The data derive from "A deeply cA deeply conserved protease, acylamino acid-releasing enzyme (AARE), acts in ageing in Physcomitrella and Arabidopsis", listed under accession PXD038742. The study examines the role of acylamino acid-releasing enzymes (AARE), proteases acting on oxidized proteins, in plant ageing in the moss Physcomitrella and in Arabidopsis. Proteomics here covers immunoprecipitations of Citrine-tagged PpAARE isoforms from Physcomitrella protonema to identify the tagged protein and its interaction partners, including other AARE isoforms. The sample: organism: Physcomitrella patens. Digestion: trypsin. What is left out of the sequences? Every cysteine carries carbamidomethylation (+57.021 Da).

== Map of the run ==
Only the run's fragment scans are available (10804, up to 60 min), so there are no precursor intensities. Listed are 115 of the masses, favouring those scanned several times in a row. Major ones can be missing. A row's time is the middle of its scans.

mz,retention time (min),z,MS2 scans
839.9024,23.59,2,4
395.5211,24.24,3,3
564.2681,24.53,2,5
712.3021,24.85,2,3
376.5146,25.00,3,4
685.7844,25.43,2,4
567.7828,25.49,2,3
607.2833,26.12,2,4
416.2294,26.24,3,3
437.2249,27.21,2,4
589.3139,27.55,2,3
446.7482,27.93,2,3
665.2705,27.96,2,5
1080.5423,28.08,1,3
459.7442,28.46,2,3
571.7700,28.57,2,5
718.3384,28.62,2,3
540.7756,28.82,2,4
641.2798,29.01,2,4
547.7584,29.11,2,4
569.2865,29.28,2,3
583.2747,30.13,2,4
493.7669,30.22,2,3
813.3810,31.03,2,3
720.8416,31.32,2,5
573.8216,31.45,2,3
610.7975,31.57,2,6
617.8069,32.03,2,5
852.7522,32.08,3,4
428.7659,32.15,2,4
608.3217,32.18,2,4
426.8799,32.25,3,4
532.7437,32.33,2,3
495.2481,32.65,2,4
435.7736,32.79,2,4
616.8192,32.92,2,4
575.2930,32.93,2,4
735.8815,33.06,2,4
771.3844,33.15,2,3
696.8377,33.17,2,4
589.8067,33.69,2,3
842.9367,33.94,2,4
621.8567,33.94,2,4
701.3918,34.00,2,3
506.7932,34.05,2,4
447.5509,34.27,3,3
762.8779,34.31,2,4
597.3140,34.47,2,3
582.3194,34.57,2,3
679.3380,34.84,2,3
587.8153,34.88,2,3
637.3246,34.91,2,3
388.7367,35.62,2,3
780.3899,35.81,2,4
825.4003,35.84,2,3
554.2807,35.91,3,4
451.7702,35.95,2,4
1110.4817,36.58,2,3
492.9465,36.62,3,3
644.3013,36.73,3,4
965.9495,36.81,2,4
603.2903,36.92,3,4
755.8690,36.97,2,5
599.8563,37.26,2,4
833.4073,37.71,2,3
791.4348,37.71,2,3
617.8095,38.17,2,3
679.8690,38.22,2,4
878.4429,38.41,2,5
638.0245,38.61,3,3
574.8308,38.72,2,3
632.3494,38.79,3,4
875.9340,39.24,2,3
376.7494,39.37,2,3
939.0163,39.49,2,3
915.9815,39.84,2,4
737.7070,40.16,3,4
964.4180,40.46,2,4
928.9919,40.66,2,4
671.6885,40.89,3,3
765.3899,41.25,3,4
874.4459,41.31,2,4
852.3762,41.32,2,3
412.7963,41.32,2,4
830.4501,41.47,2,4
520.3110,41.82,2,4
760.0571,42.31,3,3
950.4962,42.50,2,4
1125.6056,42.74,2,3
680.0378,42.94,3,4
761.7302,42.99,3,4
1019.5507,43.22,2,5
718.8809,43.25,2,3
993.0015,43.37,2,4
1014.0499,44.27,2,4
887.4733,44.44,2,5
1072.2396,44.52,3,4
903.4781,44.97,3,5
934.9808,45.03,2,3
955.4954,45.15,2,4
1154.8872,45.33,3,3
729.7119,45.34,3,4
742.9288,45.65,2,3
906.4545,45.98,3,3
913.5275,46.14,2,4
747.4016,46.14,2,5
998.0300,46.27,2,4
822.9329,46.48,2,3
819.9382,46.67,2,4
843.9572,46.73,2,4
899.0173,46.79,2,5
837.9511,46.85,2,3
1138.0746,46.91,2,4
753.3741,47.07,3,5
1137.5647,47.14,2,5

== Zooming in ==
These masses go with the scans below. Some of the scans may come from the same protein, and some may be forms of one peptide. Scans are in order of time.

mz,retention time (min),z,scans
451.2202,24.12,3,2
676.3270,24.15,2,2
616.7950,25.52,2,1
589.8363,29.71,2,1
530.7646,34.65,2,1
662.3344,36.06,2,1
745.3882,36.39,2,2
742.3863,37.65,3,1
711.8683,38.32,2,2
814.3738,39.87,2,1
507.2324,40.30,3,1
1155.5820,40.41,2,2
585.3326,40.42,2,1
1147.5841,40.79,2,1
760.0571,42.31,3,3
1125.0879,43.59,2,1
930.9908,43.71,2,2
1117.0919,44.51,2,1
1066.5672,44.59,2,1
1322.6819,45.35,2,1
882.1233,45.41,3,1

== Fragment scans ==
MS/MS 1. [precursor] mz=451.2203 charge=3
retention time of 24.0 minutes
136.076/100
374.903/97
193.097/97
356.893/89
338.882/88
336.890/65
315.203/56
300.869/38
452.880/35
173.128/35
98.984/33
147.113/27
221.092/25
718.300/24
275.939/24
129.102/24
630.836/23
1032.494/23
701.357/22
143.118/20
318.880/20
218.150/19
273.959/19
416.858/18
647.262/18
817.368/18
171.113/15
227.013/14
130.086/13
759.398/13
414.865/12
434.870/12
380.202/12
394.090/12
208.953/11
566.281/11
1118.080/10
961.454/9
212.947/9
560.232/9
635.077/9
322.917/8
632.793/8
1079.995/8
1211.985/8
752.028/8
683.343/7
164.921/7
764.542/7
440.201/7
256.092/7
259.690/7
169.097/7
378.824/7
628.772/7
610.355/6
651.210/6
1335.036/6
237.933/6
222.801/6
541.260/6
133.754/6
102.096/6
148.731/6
Matched peaks:
y_1-H2O+ 129.102
y_1-NH3+ 130.086
Y immonium 136.076
y_1+ 147.113
a_2+ 193.097
y_2+ 218.150
b_2+ 221.092
y_3+ 315.203
y_7++ 380.202
y_11++ 566.281
y_7+ 759.398
y_9+ 961.454
y_10+ 1032.494
Candidate: GYVASDSKNDPAK
Est. probability: 0.99
Source protein: Elongation factor 1-alpha (LOC112292377, A9SA04, Physcomitrium patens)

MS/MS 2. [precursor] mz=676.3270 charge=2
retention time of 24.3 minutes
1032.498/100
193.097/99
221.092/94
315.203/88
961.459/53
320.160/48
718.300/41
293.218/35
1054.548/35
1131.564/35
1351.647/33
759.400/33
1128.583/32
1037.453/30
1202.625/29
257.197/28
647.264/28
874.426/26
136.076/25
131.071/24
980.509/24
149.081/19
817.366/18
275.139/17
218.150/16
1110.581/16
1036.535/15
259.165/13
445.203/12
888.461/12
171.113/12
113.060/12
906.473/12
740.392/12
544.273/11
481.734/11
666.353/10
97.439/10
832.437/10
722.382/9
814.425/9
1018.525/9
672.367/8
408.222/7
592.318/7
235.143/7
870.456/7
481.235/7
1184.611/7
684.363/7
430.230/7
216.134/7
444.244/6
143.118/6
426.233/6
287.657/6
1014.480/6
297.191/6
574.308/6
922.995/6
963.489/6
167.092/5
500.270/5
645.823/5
The same neutral mass as scan 1, in a different charge state and at about the same time. Recurring here: scan 1's b_2+, y_2+, y_3+, y_7+, y_9+ and y_10+.
Matched peaks:
Y immonium 136.076
VA-CO internal 143.118
VA internal 171.113
a_2+ 193.097
SK internal 216.134
y_2+ 218.150
b_2+ 221.092
y_3-H2O+ 297.191
y_3+ 315.203
b_3+ 320.160
y_4+ 430.230
DSKN internal 445.203
y_9++ 481.235
y_5+ 544.273
y_6+ 672.367
y_7+ 759.400
y_8+ 874.426
y_9+ 961.459
y_10-H2O+ 1014.480
y_10+ 1032.498
b_10+ 1037.453
y_11+ 1131.564
precursor+ 1351.647
Candidate: GYVASDSKNDPAK
Est. probability: 0.99
Source protein: Elongation factor 1-alpha (LOC112292377, A9SA04, Physcomitrium patens)

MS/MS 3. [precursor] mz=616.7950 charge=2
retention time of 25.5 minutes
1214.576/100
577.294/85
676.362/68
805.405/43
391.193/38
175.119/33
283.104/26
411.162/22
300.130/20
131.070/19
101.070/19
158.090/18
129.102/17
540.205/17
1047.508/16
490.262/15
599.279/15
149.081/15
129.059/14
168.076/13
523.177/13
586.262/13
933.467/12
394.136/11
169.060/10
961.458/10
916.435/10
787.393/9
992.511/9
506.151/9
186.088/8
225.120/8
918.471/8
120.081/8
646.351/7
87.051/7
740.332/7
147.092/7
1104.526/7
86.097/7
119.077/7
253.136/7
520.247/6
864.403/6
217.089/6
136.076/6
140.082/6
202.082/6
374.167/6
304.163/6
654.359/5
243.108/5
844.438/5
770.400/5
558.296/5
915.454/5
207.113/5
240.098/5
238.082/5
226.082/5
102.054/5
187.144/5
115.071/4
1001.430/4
Matched peaks:
a_1+ 101.070
E immonium 102.054
a_2+ 158.090
b_2-H2O+ 168.076
b_2-NH3+ 169.060
y_1+ 175.119
b_2+ 186.088
NQ internal 243.108
b_3-NH3+ 283.104
b_3+ 300.130
y_2+ 304.163
y_3-NH3+ 374.167
y_3+ 391.193
b_4-NH3+ 411.162
y_4+ 490.262
b_5-NH3+ 540.205
y_5+ 577.294
y_6+ 676.362
y_7-H2O+ 787.393
y_7+ 805.405
y_8-H2O+ 915.454
y_8-NH3+ 916.435
y_8+ 933.467
y_9+ 1047.508
y_10+ 1104.526
Candidate: QGNQEVSVSER
Est. probability: 0.99
Source protein: PWWP domain-containing protein (LOC112288450, A0A2K1JUF6, Physcomitrium patens)

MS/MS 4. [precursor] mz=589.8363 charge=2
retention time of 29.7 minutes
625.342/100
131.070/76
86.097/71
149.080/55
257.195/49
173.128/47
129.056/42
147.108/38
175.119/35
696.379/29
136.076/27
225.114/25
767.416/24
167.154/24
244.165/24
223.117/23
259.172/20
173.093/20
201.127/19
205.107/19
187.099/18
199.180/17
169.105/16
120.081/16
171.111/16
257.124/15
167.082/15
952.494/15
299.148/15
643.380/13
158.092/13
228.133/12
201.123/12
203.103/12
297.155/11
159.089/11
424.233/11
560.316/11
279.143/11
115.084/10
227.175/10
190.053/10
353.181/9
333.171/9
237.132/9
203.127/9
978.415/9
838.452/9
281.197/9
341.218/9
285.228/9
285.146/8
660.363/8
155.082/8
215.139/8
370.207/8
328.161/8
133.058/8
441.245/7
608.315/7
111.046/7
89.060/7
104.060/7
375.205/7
Matched peaks:
L/I immonium 86.097
y_1-NH3+ 158.092
y_1+ 175.119
a_2+ 199.180
b_2+ 227.175
NAA internal 257.124
NAAA internal 328.161
b_3+ 341.218
LNAA internal 370.207
y_7-NH3+ 608.315
y_7+ 625.342
y_8+ 696.379
y_9+ 767.416
y_10+ 838.452
y_11+ 952.494
Candidate: ILNAAAPPGGAAR
Est. probability: 0.99
Source protein: PWWP domain-containing protein (LOC112288450, A0A2K1JUF6, Physcomitrium patens)

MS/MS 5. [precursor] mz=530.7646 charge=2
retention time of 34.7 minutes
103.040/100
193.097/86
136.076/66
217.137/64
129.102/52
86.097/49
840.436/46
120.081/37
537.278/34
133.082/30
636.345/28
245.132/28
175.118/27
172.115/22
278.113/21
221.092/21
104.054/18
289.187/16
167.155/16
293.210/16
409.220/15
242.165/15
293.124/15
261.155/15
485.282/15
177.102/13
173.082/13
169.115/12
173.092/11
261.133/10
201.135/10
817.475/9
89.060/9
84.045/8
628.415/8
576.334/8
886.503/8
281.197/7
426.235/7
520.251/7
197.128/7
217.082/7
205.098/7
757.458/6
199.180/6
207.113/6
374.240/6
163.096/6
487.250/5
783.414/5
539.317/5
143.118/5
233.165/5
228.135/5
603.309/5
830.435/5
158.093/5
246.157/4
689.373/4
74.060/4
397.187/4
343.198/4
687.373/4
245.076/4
Matched peaks:
Q-NH3 immonium 84.045
F immonium 120.081
Y immonium 136.076
y_1-NH3+ 158.093
y_1+ 175.118
a_2+ 193.097
b_2+ 221.092
y_2+ 246.157
b_3+ 278.113
y_3+ 409.220
y_4-NH3+ 520.251
y_4+ 537.278
y_5+ 636.345
y_6+ 783.414
y_7+ 840.436
Candidate: GYGFVQYAR
Est. probability: 0.99
Source protein: RRM domain-containing protein (A0A7I4FTW8, Physcomitrium patens)

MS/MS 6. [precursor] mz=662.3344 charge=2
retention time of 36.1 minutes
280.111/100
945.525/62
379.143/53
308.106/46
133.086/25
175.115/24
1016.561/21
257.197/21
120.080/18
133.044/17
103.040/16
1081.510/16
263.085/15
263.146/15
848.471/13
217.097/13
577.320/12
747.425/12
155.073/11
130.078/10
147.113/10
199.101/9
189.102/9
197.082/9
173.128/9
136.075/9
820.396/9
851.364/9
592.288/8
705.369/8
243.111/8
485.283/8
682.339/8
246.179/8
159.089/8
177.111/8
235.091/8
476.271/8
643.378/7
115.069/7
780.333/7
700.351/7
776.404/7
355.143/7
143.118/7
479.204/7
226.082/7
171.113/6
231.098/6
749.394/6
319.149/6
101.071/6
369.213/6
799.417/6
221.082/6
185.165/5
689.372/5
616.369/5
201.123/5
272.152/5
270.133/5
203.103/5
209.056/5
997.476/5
Matched peaks:
F immonium 120.080
a_1+ 133.044
GL-CO internal 143.118
y_1+ 147.113
GL internal 171.113
TT internal 203.103
TE internal 231.098
y_2+ 246.179
a_2+ 280.111
b_2+ 308.106
PTGL internal 369.213
b_3+ 379.143
y_4+ 476.271
y_5+ 577.320
y_7+ 747.425
y_8+ 848.471
y_9+ 945.525
y_10+ 1016.561
Candidate: CFAPTGLTTEVK
Est. probability: 0.99
Source protein: Elongation factor 1-alpha (LOC112292377, A9SA04, Physcomitrium patens)

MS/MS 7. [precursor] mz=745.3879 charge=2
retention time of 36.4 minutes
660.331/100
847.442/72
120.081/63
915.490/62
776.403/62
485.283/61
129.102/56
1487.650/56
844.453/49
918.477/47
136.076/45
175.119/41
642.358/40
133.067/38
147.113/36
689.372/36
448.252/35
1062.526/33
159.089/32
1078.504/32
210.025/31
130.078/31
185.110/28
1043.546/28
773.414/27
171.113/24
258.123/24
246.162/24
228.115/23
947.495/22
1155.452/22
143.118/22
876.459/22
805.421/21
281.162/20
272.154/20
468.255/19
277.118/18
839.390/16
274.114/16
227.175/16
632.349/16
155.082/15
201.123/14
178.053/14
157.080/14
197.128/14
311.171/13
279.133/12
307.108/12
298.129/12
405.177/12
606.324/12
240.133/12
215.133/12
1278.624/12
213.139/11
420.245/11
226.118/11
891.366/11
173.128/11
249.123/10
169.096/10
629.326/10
Matched peaks:
F immonium 120.081
a_2+ 143.118
b_2+ 171.113
y_1+ 175.119
FEQ internal 405.177
y_4+ 448.252
y_6+ 660.331
y_7+ 773.414
y_8+ 844.453
y_9+ 915.490
y_10+ 1043.546
Candidate: VAFEQAAIPDSVSR
Est. probability: 0.99
Source protein: dynamin GTPase (LOC112295838, A0A2K1IX24, Physcomitrium patens)

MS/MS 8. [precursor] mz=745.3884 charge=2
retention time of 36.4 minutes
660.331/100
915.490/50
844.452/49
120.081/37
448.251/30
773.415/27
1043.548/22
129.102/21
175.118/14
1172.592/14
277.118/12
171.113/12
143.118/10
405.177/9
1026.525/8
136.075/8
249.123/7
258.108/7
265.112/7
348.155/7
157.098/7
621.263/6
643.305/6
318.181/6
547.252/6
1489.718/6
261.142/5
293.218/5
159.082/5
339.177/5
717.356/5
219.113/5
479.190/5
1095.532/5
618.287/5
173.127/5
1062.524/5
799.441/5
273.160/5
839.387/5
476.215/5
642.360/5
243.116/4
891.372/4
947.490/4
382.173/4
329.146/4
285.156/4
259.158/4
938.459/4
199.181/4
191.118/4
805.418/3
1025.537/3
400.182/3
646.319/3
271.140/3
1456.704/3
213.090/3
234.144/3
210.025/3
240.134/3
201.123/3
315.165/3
Same precursor as scan 7 and at about the same time. The peaks in common include that scan's b_2+, y_1+, y_4+, y_6+, y_7+, y_8+, y_9+ and y_10+.
Matched peaks:
F immonium 120.081
a_2+ 143.118
b_2+ 171.113
y_1+ 175.118
AF-CO internal 191.118
AF internal 219.113
FE-CO internal 249.123
EQ internal 258.108
QAA internal 271.140
FE internal 277.118
b_3+ 318.181
EQA internal 329.146
AFE internal 348.155
EQAA internal 400.182
FEQ internal 405.177
y_4+ 448.251
AFEQ internal 476.215
y_6-NH3+ 643.305
b_6+ 646.319
y_6+ 660.331
b_7+ 717.356
y_7+ 773.415
y_8+ 844.452
y_9+ 915.490
y_10-H2O+ 1025.537
y_10-NH3+ 1026.525
y_10+ 1043.548
y_11+ 1172.592
Candidate: VAFEQAAIPDSVSR
Est. probability: 0.99
Source protein: dynamin GTPase (LOC112295838, A0A2K1IX24, Physcomitrium patens)

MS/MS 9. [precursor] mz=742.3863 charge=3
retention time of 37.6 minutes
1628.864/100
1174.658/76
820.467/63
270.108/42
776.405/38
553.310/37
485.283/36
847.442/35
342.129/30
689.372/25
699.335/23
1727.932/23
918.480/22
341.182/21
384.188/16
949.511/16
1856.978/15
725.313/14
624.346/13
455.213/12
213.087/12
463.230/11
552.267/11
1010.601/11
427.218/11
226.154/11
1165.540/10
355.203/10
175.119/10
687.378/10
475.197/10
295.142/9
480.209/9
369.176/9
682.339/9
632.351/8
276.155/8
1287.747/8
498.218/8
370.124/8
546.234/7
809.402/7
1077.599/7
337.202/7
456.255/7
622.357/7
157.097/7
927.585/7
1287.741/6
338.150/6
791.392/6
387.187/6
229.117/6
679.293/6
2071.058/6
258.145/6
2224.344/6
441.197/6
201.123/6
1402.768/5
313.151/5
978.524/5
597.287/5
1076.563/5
Matched peaks:
y_1+ 175.119
VE-CO internal 201.123
PD internal 213.087
PK internal 226.154
VE internal 229.117
KE internal 258.145
b_3+ 270.108
a_4+ 341.182
PED internal 342.129
b_4+ 369.176
PDVE internal 441.197
EVPE internal 455.213
y_4+ 456.255
b_5-H2O+ 480.209
b_5+ 498.218
PEDLP internal 552.267
y_5+ 553.310
b_6+ 597.287
PKEPVA internal 622.357
y_6+ 624.346
y_8+ 820.467
y_9+ 949.511
y_18++ 978.524
y_10+ 1077.599
y_11+ 1174.658
y_12+ 1287.741
y_13+ 1402.768
y_15+ 1628.864
y_16+ 1727.932
y_17+ 1856.978
y_19+ 2071.058
Candidate: GPDVEVPEDLPKEPVAPPPSR
Est. probability: 0.99
Source protein: Signal recognition particle 9 kDa protein (LOC112275648, A9TJC0, Physcomitrium patens)

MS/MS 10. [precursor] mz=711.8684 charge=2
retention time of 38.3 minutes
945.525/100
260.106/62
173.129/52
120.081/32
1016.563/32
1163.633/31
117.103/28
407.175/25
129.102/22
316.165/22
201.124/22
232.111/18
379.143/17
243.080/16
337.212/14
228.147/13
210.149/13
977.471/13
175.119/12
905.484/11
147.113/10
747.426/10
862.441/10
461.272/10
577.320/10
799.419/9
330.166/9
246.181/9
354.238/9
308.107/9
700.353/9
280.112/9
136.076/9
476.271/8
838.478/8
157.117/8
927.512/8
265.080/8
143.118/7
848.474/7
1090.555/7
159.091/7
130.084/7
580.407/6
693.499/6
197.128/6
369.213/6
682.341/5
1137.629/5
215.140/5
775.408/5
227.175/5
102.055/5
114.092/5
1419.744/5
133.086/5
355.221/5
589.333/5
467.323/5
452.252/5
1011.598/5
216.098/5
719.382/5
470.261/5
Relative to scan 6, the neutral mass is about 99.07 Da heavier. Shared peaks include scan 6's y_1+, y_2+, y_4+, y_5+, y_7+, y_8+, y_9+ and y_10+. Moved by the same mass: scan 6's b_2+ to 407.175 (b_3+ here).
Matched peaks:
E immonium 102.055
F immonium 120.081
y_1-H2O+ 129.102
y_1+ 147.113
LT-H2O internal 197.128
LT internal 215.140
a_2+ 232.111
y_2+ 246.181
b_2+ 260.106
CF-CO internal 280.112
CF internal 308.107
FAP internal 316.165
TEV internal 330.166
PTGL internal 369.213
CFA internal 379.143
b_3+ 407.175
PTGLT internal 470.261
y_4+ 476.271
y_5+ 577.320
y_7+ 747.426
y_8+ 848.474
y_9-H2O+ 927.512
y_9+ 945.525
y_10+ 1016.563
y_11+ 1163.633
Candidate: VCFAPTGLTTEVK
Est. probability: 0.99
Source protein: Elongation factor 1-alpha (LOC112292377, A9SA04, Physcomitrium patens)

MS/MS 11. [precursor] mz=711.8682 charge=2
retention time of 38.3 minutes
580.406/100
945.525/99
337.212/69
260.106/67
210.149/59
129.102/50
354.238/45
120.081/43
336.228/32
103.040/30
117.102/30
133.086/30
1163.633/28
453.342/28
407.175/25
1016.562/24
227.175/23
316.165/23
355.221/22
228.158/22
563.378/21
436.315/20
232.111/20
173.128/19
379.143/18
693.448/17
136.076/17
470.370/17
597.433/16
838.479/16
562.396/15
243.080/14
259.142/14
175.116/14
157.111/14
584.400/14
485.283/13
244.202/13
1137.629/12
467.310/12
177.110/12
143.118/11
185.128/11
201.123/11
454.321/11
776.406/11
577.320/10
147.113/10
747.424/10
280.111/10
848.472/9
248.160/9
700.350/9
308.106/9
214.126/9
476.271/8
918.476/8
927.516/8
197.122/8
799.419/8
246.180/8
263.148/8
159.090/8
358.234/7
Same precursor as scan 10 and at about the same time. The peaks in common include scan 10's y_2+, y_4+, y_5+, y_7+, y_8+, y_9+, y_10+ and y_11+.
Matched peaks:
F immonium 120.081
y_1-H2O+ 129.102
y_1+ 147.113
a_2+ 232.111
y_2+ 246.180
b_2+ 260.106
FAP internal 316.165
CFA internal 379.143
b_3+ 407.175
y_4+ 476.271
y_5+ 577.320
y_7+ 747.424
y_8+ 848.472
y_9-H2O+ 927.516
y_9+ 945.525
y_10+ 1016.562
y_11+ 1163.633
Candidate: VCFAPTGLTTEVK
Est. probability: 0.99
Source protein: Elongation factor 1-alpha (LOC112292377, A9SA04, Physcomitrium patens)

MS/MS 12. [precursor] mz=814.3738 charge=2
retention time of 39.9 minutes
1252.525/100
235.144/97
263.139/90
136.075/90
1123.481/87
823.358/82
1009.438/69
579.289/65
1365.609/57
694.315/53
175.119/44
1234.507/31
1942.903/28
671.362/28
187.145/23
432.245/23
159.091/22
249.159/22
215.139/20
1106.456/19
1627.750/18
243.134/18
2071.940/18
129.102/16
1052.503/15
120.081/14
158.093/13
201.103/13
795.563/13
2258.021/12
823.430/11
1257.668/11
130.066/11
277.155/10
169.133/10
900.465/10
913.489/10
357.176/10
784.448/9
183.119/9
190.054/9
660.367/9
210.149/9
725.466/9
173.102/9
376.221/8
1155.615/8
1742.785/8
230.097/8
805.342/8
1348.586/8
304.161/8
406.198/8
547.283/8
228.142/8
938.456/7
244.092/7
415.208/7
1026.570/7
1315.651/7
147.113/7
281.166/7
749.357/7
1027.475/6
Matched peaks:
F immonium 120.081
Y immonium 136.075
y_1-NH3+ 158.093
W immonium 159.091
y_1+ 175.119
IE-CO internal 215.139
a_2+ 235.144
IE internal 243.134
EN internal 244.092
YI-CO internal 249.159
b_2+ 263.139
YI internal 277.155
y_2+ 304.161
IEN internal 357.176
b_3+ 376.221
YIE internal 406.198
y_4+ 579.289
y_5+ 694.315
y_6-H2O+ 805.342
y_6+ 823.358
y_7+ 1009.438
y_8-NH3+ 1106.456
y_8+ 1123.481
y_9-H2O+ 1234.507
y_9+ 1252.525
y_10-NH3+ 1348.586
y_10+ 1365.609
precursor+ 1627.750
Candidate: VYIENWEDFQER
Est. probability: 0.99
Source protein: Signal recognition particle 9 kDa protein (LOC112275648, A9TJC0, Physcomitrium patens)
Likely also present: EALCELEIPHVYR, charge 2, m/z 814.91; its peaks: y_5+ 671.362, y_6+ 784.448, y_7+ 913.489, y_8+ 1026.570, y_9+ 1155.615, y_10+ 1315.651

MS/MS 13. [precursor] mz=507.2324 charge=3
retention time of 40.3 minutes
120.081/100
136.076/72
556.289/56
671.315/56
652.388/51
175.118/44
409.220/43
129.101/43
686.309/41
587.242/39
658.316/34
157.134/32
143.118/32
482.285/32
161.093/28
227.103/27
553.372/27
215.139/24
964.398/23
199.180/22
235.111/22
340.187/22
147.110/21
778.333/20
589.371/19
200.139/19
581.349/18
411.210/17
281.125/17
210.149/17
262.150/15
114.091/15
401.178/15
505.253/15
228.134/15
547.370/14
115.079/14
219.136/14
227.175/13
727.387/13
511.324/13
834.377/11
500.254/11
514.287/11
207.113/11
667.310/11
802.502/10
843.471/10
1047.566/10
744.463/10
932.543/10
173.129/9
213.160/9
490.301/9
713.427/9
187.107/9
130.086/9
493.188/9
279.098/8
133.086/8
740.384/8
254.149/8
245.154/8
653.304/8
Matched peaks:
F immonium 120.081
Y immonium 136.076
y_1+ 175.118
y_2+ 262.150
DER internal 401.178
y_3+ 409.220
DVYD internal 493.188
y_4+ 556.289
b_5+ 587.242
y_5-H2O+ 653.304
a_6+ 658.316
y_10++ 667.310
y_5+ 671.315
b_6+ 686.309
y_6+ 834.377
b_8+ 964.398
Candidate: ADERDVYDFFSR
Est. probability: 0.99
Source protein: RRM domain-containing protein (A0A7I4FTW8, Physcomitrium patens)

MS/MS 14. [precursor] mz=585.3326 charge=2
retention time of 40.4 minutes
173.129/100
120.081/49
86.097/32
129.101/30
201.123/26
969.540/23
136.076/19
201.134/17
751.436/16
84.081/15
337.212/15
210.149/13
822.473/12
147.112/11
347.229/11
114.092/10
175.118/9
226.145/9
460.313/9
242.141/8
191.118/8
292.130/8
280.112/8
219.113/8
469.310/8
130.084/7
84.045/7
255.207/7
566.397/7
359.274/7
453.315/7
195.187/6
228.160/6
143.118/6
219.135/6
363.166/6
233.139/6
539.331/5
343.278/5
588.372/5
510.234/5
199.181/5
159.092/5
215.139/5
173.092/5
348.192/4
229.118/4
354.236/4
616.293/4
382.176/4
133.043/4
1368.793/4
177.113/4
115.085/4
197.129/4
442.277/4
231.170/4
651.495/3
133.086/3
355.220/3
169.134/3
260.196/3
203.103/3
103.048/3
Matched peaks:
Q-NH3 immonium 84.045
K-NH3 immonium 84.081
L/I immonium 86.097
F immonium 120.081
y_1-H2O+ 129.101
y_1-NH3+ 130.084
Y immonium 136.076
y_1+ 147.112
a_2+ 173.129
FA-CO internal 191.118
b_2+ 201.123
FA internal 219.113
y_2+ 260.196
YQ internal 292.130
y_3+ 347.229
b_3+ 348.192
AYQ internal 363.166
FAY internal 382.176
y_4+ 460.313
FAYQ internal 510.234
y_5+ 588.372
y_6+ 751.436
y_7+ 822.473
y_8+ 969.540
Candidate: TVFAYQISLK
Est. probability: 0.99
Source protein: RRM domain-containing protein (A0A7I4FTW8, Physcomitrium patens)

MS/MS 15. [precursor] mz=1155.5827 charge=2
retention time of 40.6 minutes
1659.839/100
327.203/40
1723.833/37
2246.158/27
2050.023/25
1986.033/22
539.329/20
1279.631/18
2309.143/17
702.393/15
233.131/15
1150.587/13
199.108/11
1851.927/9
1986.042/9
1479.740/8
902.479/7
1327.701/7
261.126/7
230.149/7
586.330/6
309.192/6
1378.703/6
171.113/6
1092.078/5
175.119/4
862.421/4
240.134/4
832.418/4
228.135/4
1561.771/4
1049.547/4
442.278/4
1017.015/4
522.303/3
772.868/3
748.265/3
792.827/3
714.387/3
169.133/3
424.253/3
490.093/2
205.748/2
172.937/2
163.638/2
Matched peaks:
LG internal 171.113
y_1+ 175.119
PT internal 199.108
TK internal 230.149
a_2+ 233.131
b_2+ 261.126
PTK-H2O internal 309.192
PTK internal 327.203
PTKP internal 424.253
y_4+ 442.278
y_5-NH3+ 522.303
y_5+ 539.329
y_6+ 702.393
y_15++ 862.421
y_8+ 902.479
y_18-NH3++ 1017.015
y_9+ 1049.547
y_10+ 1150.587
y_11+ 1279.631
y_12+ 1378.703
y_15-CH4SO+ 1659.839
y_15+ 1723.833
y_16+ 1851.927
y_18-CH4SO+ 1986.033
y_18+ 2050.023
Candidate: M(ox)IPTKPM(ox)TVETFAEYPPLGR
Est. probability: 0.99
Source protein: Elongation factor 1-alpha (LOC112292377, A9SA04, Physcomitrium patens)

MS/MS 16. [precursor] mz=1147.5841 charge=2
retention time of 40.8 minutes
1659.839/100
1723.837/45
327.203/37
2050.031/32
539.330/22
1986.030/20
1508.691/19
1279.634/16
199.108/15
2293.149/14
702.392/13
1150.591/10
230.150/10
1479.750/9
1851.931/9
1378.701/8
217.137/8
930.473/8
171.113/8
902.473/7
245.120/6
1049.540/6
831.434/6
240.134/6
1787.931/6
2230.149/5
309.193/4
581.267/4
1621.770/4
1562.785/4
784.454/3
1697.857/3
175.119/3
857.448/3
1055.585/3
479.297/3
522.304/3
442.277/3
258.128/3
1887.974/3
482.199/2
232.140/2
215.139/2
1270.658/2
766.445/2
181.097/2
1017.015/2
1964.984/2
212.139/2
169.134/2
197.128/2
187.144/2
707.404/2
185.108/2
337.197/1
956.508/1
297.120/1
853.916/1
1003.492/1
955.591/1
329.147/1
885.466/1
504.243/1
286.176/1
Compared with scan 15, the neutral mass is about 16.00 Da lighter. The peaks in common include that scan's y_8+, y_9+, y_10+, y_11+, y_12+, y_15+, y_16+ and y_18+.
Matched peaks:
y_1+ 175.119
a_2+ 217.137
y_2+ 232.140
PTK-H2O internal 309.193
PTK internal 327.203
y_4+ 442.277
y_5-NH3+ 522.304
y_5+ 539.330
y_6+ 702.392
y_7+ 831.434
y_15-NH3++ 853.916
y_8+ 902.473
y_18-NH3++ 1017.015
y_9+ 1049.540
y_10+ 1150.591
y_11+ 1279.634
y_12+ 1378.701
y_13+ 1479.750
y_14-CH4SO+ 1562.785
y_15-CH4SO+ 1659.839
y_15+ 1723.837
y_16-CH4SO+ 1787.931
y_16+ 1851.931
y_18-CH4SO+ 1986.030
y_18+ 2050.031
Candidate: MIPTKPM(ox)TVETFAEYPPLGR
Est. probability: 0.99
Source protein: Elongation factor 1-alpha (LOC112292377, A9SA04, Physcomitrium patens)

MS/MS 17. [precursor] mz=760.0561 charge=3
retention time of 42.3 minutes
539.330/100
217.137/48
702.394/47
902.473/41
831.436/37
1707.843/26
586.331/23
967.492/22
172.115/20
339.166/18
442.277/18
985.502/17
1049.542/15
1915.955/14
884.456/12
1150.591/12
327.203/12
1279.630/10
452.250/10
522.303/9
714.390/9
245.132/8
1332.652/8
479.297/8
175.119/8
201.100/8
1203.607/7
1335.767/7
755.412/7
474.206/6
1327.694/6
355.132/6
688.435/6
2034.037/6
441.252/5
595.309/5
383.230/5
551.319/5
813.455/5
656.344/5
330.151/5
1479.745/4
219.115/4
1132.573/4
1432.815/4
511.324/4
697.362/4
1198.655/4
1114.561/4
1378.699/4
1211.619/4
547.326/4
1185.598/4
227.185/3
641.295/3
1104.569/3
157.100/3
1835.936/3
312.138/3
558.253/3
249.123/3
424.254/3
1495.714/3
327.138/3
Against scan 16, the neutral mass is about 16.01 Da lighter. Shared peaks include scan 16's y_6+, y_7+, y_8+, y_9+, y_10+, y_11+, y_12+ and y_13+. Moved by the same mass: scan 16's y_15+ to 1707.843, y_16+ to 1835.936, y_18+ to 2034.037.
Matched peaks:
y_1+ 175.119
a_2+ 217.137
FA internal 219.115
b_2+ 245.132
TF internal 249.123
PMT-H2O internal 312.138
PTK internal 327.203
PMT internal 330.151
PTKP internal 424.254
y_4+ 442.277
y_5-NH3+ 522.303
y_5+ 539.330
PTKPMT internal 656.344
y_6+ 702.394
y_7+ 831.436
y_8-H2O+ 884.456
y_8+ 902.473
y_9+ 1049.542
y_10-H2O+ 1132.573
y_10+ 1150.591
b_11-H2O+ 1211.619
y_11+ 1279.630
y_12+ 1378.699
y_13+ 1479.745
y_15+ 1707.843
y_16+ 1835.936
y_18+ 2034.037
Candidate: MIPTKPMTVETFAEYPPLGR
Est. probability: 0.99
Source protein: Elongation factor 1-alpha (LOC112292377, A9SA04, Physcomitrium patens)

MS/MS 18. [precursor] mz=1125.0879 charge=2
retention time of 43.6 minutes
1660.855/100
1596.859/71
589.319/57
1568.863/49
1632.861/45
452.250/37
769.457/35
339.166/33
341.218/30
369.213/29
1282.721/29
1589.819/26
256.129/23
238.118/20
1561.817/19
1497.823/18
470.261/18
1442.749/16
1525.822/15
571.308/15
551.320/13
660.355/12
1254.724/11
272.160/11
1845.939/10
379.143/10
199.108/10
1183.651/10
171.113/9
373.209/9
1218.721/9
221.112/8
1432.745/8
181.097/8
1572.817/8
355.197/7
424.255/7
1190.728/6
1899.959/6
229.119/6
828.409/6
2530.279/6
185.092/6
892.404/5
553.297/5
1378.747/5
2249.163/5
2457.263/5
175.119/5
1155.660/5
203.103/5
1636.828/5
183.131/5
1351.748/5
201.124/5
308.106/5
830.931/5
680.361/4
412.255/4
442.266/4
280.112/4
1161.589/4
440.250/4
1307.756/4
Matched peaks:
a_2+ 201.124
y_2-H2O+ 203.103
y_2+ 221.112
b_2+ 229.119
PTG-H2O internal 238.118
PTG internal 256.129
TGI internal 272.160
PTGL internal 369.213
y_4-H2O+ 373.209
CFA internal 379.143
PTGLT internal 470.261
y_6-H2O+ 571.308
y_6+ 589.319
y_7+ 660.355
b_7+ 769.457
b_15++ 830.931
a_11+ 1155.660
y_11-H2O+ 1161.589
b_11+ 1183.651
b_12-CH4SO+ 1218.721
a_12+ 1254.724
b_12+ 1282.721
b_13-CH4SO+ 1378.747
b_13+ 1442.749
b_14-CH4SO+ 1525.822
a_14+ 1561.817
y_15-CH4SO+ 1572.817
b_14+ 1589.819
b_15-CH4SO+ 1596.859
a_15+ 1632.861
y_15+ 1636.828
b_15+ 1660.855
precursor+ 2249.163
Candidate: VETGIIRPGM(ox)LVCFAPTGLTT
Est. probability: 0.75
Could also be: VETGIIRP(ox)GMLVCFAPTGLTT (prob. 0.10)
Same sequence; the site is what is uncertain.
Source protein: Elongation factor 1-alpha (LOC112292377, A9SA04, Physcomitrium patens)

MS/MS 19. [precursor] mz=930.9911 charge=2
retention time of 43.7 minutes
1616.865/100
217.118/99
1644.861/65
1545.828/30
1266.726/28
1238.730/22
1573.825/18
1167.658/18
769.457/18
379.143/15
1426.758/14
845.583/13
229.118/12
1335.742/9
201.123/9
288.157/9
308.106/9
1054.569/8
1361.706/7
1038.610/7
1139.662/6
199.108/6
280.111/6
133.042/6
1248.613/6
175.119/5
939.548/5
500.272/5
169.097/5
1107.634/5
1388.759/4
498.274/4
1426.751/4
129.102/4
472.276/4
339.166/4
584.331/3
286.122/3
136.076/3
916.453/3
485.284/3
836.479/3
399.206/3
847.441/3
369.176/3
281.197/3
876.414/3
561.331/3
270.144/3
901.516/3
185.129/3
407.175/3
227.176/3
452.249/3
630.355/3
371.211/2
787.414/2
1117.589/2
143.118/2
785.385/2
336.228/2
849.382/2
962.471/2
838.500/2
Matched peaks:
C(cam) immonium 133.042
AP internal 169.097
y_2-H2O+ 199.108
a_2+ 201.123
y_2+ 217.118
II internal 227.176
b_2+ 229.118
y_3-H2O+ 270.144
CF-CO internal 280.111
PGM internal 286.122
y_3+ 288.157
CF internal 308.106
b_4-H2O+ 369.176
CFA internal 379.143
PGML internal 399.206
VCF internal 407.175
a_5+ 472.276
PGMLV internal 498.274
b_5+ 500.272
b_11++ 584.331
b_7+ 769.457
b_14++ 787.414
b_10+ 1054.569
a_11+ 1139.662
b_11+ 1167.658
a_12+ 1238.730
y_11+ 1248.613
b_12+ 1266.726
y_12+ 1361.706
b_13+ 1426.758
a_14+ 1545.828
b_14+ 1573.825
a_15+ 1616.865
b_15+ 1644.861
Candidate: VETGIIRPGMLVCFAPT
Est. probability: 0.99
Source protein: Elongation factor 1-alpha (LOC112292377, A9SA04, Physcomitrium patens)

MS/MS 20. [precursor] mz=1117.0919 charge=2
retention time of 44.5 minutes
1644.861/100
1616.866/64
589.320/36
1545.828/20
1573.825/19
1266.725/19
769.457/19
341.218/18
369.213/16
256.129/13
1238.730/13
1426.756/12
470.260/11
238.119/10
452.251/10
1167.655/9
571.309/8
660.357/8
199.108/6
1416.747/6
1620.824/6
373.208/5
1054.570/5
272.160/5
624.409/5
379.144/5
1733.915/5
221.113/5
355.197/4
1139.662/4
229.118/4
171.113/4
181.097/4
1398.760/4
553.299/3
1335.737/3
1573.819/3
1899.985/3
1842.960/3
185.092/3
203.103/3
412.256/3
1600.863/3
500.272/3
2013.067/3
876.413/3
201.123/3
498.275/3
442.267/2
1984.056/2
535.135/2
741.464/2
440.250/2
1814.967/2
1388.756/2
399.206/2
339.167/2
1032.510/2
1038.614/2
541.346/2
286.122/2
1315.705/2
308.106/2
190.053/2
Against scan 19, this peptide measures about 372.20 Da heavier. Shared peaks include that scan's b_5+, b_7+, b_10+, b_11+, b_12+, b_13+, b_14+ and b_15+. Shifted by that mass: scan 19's y_2+ to 589.320 (y_6+ here), y_3+ to 660.357 (y_7+ here), y_11+ to 1620.824 (y_15+ here), y_12+ to 1733.915 (y_16+ here).
Matched peaks:
GI internal 171.113
PT-H2O internal 181.097
PT internal 199.108
a_2+ 201.123
y_2-H2O+ 203.103
y_2+ 221.113
b_2+ 229.118
PTG-H2O internal 238.119
PTG internal 256.129
TGI internal 272.160
PGM internal 286.122
CF internal 308.106
PTGL internal 369.213
y_4-H2O+ 373.208
CFA internal 379.144
PGML internal 399.206
PTGLT internal 470.260
PGMLV internal 498.275
b_5+ 500.272
y_6-H2O+ 571.309
y_6+ 589.320
y_7+ 660.357
a_7+ 741.464
b_7+ 769.457
b_10+ 1054.570
a_11+ 1139.662
b_11+ 1167.655
a_12+ 1238.730
b_12+ 1266.725
a_13+ 1398.760
b_13+ 1426.756
a_14+ 1545.828
b_14+ 1573.825
a_15+ 1616.866
y_15+ 1620.824
b_15+ 1644.861
y_16+ 1733.915
a_17+ 1814.967
b_17+ 1842.960
b_18+ 1899.985
b_19+ 2013.067
Candidate: VETGIIRPGMLVCFAPTGLTT
Est. probability: 0.99
Source protein: Elongation factor 1-alpha (LOC112292377, A9SA04, Physcomitrium patens)

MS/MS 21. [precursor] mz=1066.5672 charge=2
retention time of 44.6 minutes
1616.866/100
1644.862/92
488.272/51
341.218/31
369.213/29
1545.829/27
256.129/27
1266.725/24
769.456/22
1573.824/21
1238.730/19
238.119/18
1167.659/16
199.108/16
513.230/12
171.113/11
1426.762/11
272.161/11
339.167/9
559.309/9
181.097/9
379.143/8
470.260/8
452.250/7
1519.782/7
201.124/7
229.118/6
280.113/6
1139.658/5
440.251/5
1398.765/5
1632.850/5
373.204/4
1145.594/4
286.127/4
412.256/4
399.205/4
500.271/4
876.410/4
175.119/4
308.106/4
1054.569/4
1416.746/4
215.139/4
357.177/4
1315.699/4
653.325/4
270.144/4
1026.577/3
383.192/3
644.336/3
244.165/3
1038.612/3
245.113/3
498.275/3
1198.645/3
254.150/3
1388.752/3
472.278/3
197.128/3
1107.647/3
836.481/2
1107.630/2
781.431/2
Relative to scan 20, the neutral mass is about 101.05 Da lighter. The peaks in common include that scan's b_5+, b_7+, b_10+, b_11+, b_12+, b_13+, b_14+ and b_15+. Shifted by that mass: that scan's y_6+ to 488.272 (y_5+ here), y_7+ to 559.309 (y_6+ here), y_15+ to 1519.782 (y_14+ here), y_16+ to 1632.850 (y_15+ here).
Matched peaks:
GI internal 171.113
PT-H2O internal 181.097
PT internal 199.108
a_2+ 201.124
y_2-H2O+ 215.139
b_2+ 229.118
PTG-H2O internal 238.119
PTG internal 256.129
APT internal 270.144
y_3-H2O+ 272.161
CF-CO internal 280.113
CF internal 308.106
PTGL internal 369.213
CFA internal 379.143
PGML internal 399.205
y_5-H2O+ 470.260
a_5+ 472.278
y_5+ 488.272
PGMLV internal 498.275
b_5+ 500.271
y_6+ 559.309
b_7+ 769.456
a_10+ 1026.577
b_10+ 1054.569
a_11+ 1139.658
b_11+ 1167.659
a_12+ 1238.730
b_12+ 1266.725
a_13+ 1398.765
b_13+ 1426.762
y_14+ 1519.782
a_14+ 1545.829
b_14+ 1573.824
a_15+ 1616.866
y_15+ 1632.850
b_15+ 1644.862
Candidate: VETGIIRPGMLVCFAPTGLT
Est. probability: 0.99
Source protein: Elongation factor 1-alpha (LOC112292377, A9SA04, Physcomitrium patens)

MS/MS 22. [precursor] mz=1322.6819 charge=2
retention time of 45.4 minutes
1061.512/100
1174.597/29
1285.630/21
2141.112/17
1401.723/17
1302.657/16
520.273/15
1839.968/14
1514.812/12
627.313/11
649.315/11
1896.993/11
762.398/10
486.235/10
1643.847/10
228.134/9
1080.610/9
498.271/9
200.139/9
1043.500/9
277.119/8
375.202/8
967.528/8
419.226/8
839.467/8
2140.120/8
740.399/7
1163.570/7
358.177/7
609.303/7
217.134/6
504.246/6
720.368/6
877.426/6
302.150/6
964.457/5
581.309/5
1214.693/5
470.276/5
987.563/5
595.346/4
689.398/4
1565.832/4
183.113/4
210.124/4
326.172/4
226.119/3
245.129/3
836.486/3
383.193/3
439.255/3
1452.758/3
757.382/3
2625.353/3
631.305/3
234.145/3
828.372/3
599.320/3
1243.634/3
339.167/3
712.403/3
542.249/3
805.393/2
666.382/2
Matched peaks:
a_2+ 200.139
b_2-H2O+ 210.124
PF-CO internal 217.134
b_2+ 228.134
y_2+ 234.145
PF internal 245.129
FE internal 277.119
PFG internal 302.150
PVE internal 326.172
b_3-NH3+ 358.177
b_3+ 375.202
GPVE internal 383.193
y_4+ 419.226
PVEL internal 439.255
b_4-H2O+ 486.235
PFGPV internal 498.271
b_4+ 504.246
y_5+ 520.273
PSDIE internal 542.249
PFGPVE internal 627.313
y_6-H2O+ 631.305
y_6+ 649.315
PVELVQ internal 666.382
y_7+ 762.398
b_7+ 805.393
y_8+ 877.426
y_9+ 964.457
y_10-H2O+ 1043.500
y_10+ 1061.512
y_11+ 1174.597
b_11+ 1243.634
y_12-NH3+ 1285.630
y_12+ 1302.657
y_13+ 1401.723
b_13-H2O+ 1452.758
y_14+ 1514.812
b_14-H2O+ 1565.832
y_15+ 1643.847
y_17+ 1839.968
y_18+ 1896.993
y_20+ 2141.112
Candidate: QVFEPFGPVELVQLPSDIETGQSK
Est. probability: 0.99
Source protein: RRM domain-containing protein (A0A7I4FTW8, Physcomitrium patens)

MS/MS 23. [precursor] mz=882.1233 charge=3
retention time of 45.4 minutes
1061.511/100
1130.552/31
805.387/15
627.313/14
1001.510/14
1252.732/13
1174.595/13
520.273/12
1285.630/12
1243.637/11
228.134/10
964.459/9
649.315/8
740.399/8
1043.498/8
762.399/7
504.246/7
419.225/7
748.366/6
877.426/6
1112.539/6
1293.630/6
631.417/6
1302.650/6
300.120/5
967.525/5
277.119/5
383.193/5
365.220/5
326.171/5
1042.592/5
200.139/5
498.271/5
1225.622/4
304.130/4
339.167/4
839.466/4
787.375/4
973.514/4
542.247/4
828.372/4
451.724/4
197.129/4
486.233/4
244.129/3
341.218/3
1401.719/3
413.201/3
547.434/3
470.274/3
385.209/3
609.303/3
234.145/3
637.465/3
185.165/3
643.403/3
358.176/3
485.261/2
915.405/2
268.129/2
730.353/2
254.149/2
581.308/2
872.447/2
The same neutral mass as scan 22, in a different charge state and at about the same time. The peaks in common include that scan's y_6+, y_7+, y_8+, y_9+, y_10+, y_11+, y_12+ and y_13+.
Matched peaks:
PV internal 197.129
a_2+ 200.139
b_2+ 228.134
y_2+ 234.145
GPV internal 254.149
FE internal 277.119
PSD internal 300.120
PVE internal 326.171
LVQ internal 341.218
b_3-NH3+ 358.176
GPVE internal 383.193
LPSD internal 413.201
y_4+ 419.225
b_4-H2O+ 486.233
PFGPV internal 498.271
b_4+ 504.246
y_5+ 520.273
PSDIE internal 542.247
PFGPVE internal 627.313
y_6+ 649.315
b_6-H2O+ 730.353
b_6+ 748.366
y_7+ 762.399
b_7-H2O+ 787.375
b_7+ 805.387
y_8+ 877.426
y_9+ 964.459
a_9+ 973.514
b_9+ 1001.510
y_10-H2O+ 1043.498
y_10+ 1061.511
b_10-H2O+ 1112.539
b_10+ 1130.552
y_11+ 1174.595
b_11-H2O+ 1225.622
b_11+ 1243.637
y_12-NH3+ 1285.630
y_12+ 1302.650
y_13+ 1401.719
Candidate: QVFEPFGPVELVQLPSDIETGQSK
Est. probability: 0.99
Source protein: RRM domain-containing protein (A0A7I4FTW8, Physcomitrium patens)

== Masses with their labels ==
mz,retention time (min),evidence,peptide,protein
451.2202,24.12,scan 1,GYVASDSKNDPAK,Elongation factor 1-alpha (A9SA04)
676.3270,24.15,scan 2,GYVASDSKNDPAK,Elongation factor 1-alpha (A9SA04)
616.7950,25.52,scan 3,QGNQEVSVSER,PWWP domain-containing protein (A0A2K1JUF6)
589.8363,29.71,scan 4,ILNAAAPPGGAAR,PWWP domain-containing protein (A0A2K1JUF6)
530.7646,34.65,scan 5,GYGFVQYAR,RRM domain-containing protein (A0A7I4FTW8)
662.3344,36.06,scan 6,CFAPTGLTTEVK,Elongation factor 1-alpha (A9SA04)
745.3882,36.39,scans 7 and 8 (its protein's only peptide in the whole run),VAFEQAAIPDSVSR,dynamin GTPase (A0A2K1IX24) (rests on one peptide)
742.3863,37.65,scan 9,GPDVEVPEDLPKEPVAPPPSR,Signal recognition particle 9 kDa protein (A9TJC0)
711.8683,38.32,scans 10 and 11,VCFAPTGLTTEVK,Elongation factor 1-alpha (A9SA04)
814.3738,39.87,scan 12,VYIENWEDFQER,Signal recognition particle 9 kDa protein (A9TJC0)
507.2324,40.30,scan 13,ADERDVYDFFSR,RRM domain-containing protein (A0A7I4FTW8)
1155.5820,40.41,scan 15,M(ox)IPTKPM(ox)TVETFAEYPPLGR,Elongation factor 1-alpha (A9SA04)
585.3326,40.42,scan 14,TVFAYQISLK,RRM domain-containing protein (A0A7I4FTW8)
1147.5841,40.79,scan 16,MIPTKPM(ox)TVETFAEYPPLGR,Elongation factor 1-alpha (A9SA04)
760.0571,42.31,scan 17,MIPTKPMTVETFAEYPPLGR,Elongation factor 1-alpha (A9SA04)
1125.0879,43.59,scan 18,VETGIIRPGM(ox)LVCFAPTGLTT (site uncertain),Elongation factor 1-alpha (A9SA04)
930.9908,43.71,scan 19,VETGIIRPGMLVCFAPT,Elongation factor 1-alpha (A9SA04)
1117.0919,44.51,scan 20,VETGIIRPGMLVCFAPTGLTT,Elongation factor 1-alpha (A9SA04)
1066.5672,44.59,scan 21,VETGIIRPGMLVCFAPTGLT,Elongation factor 1-alpha (A9SA04)
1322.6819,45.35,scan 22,QVFEPFGPVELVQLPSDIETGQSK,RRM domain-containing protein (A0A7I4FTW8)
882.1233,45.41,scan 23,QVFEPFGPVELVQLPSDIETGQSK,RRM domain-containing protein (A0A7I4FTW8)

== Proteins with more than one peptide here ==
- Scans 1, 2, 6, 10, 11, 15, 16, 17, 18, 19, 20 and 21: 7 peptides of Elongation factor 1-alpha (LOC112292377, A9SA04, Physcomitrium patens). These scans cover residues 255-278, 311-323 and 392-411 of its 447 residues.
- Scans 3 and 4: 2 peptides of PWWP domain-containing protein (LOC112288450, A0A2K1JUF6, Physcomitrium patens). These scans cover residues 1032-1044 and 1390-1400 of its 1526 residues.
- Scans 5, 13, 14, 22 and 23: 4 peptides of RRM domain-containing protein (A0A7I4FTW8, Physcomitrium patens). These scans cover residues 256-277 and 377-409 of its 651 residues.
- Scans 9 and 12: 2 peptides of Signal recognition particle 9 kDa protein (LOC112275648, A9TJC0, Physcomitrium patens). These scans cover residues 2-13 and 76-96 of its 103 residues.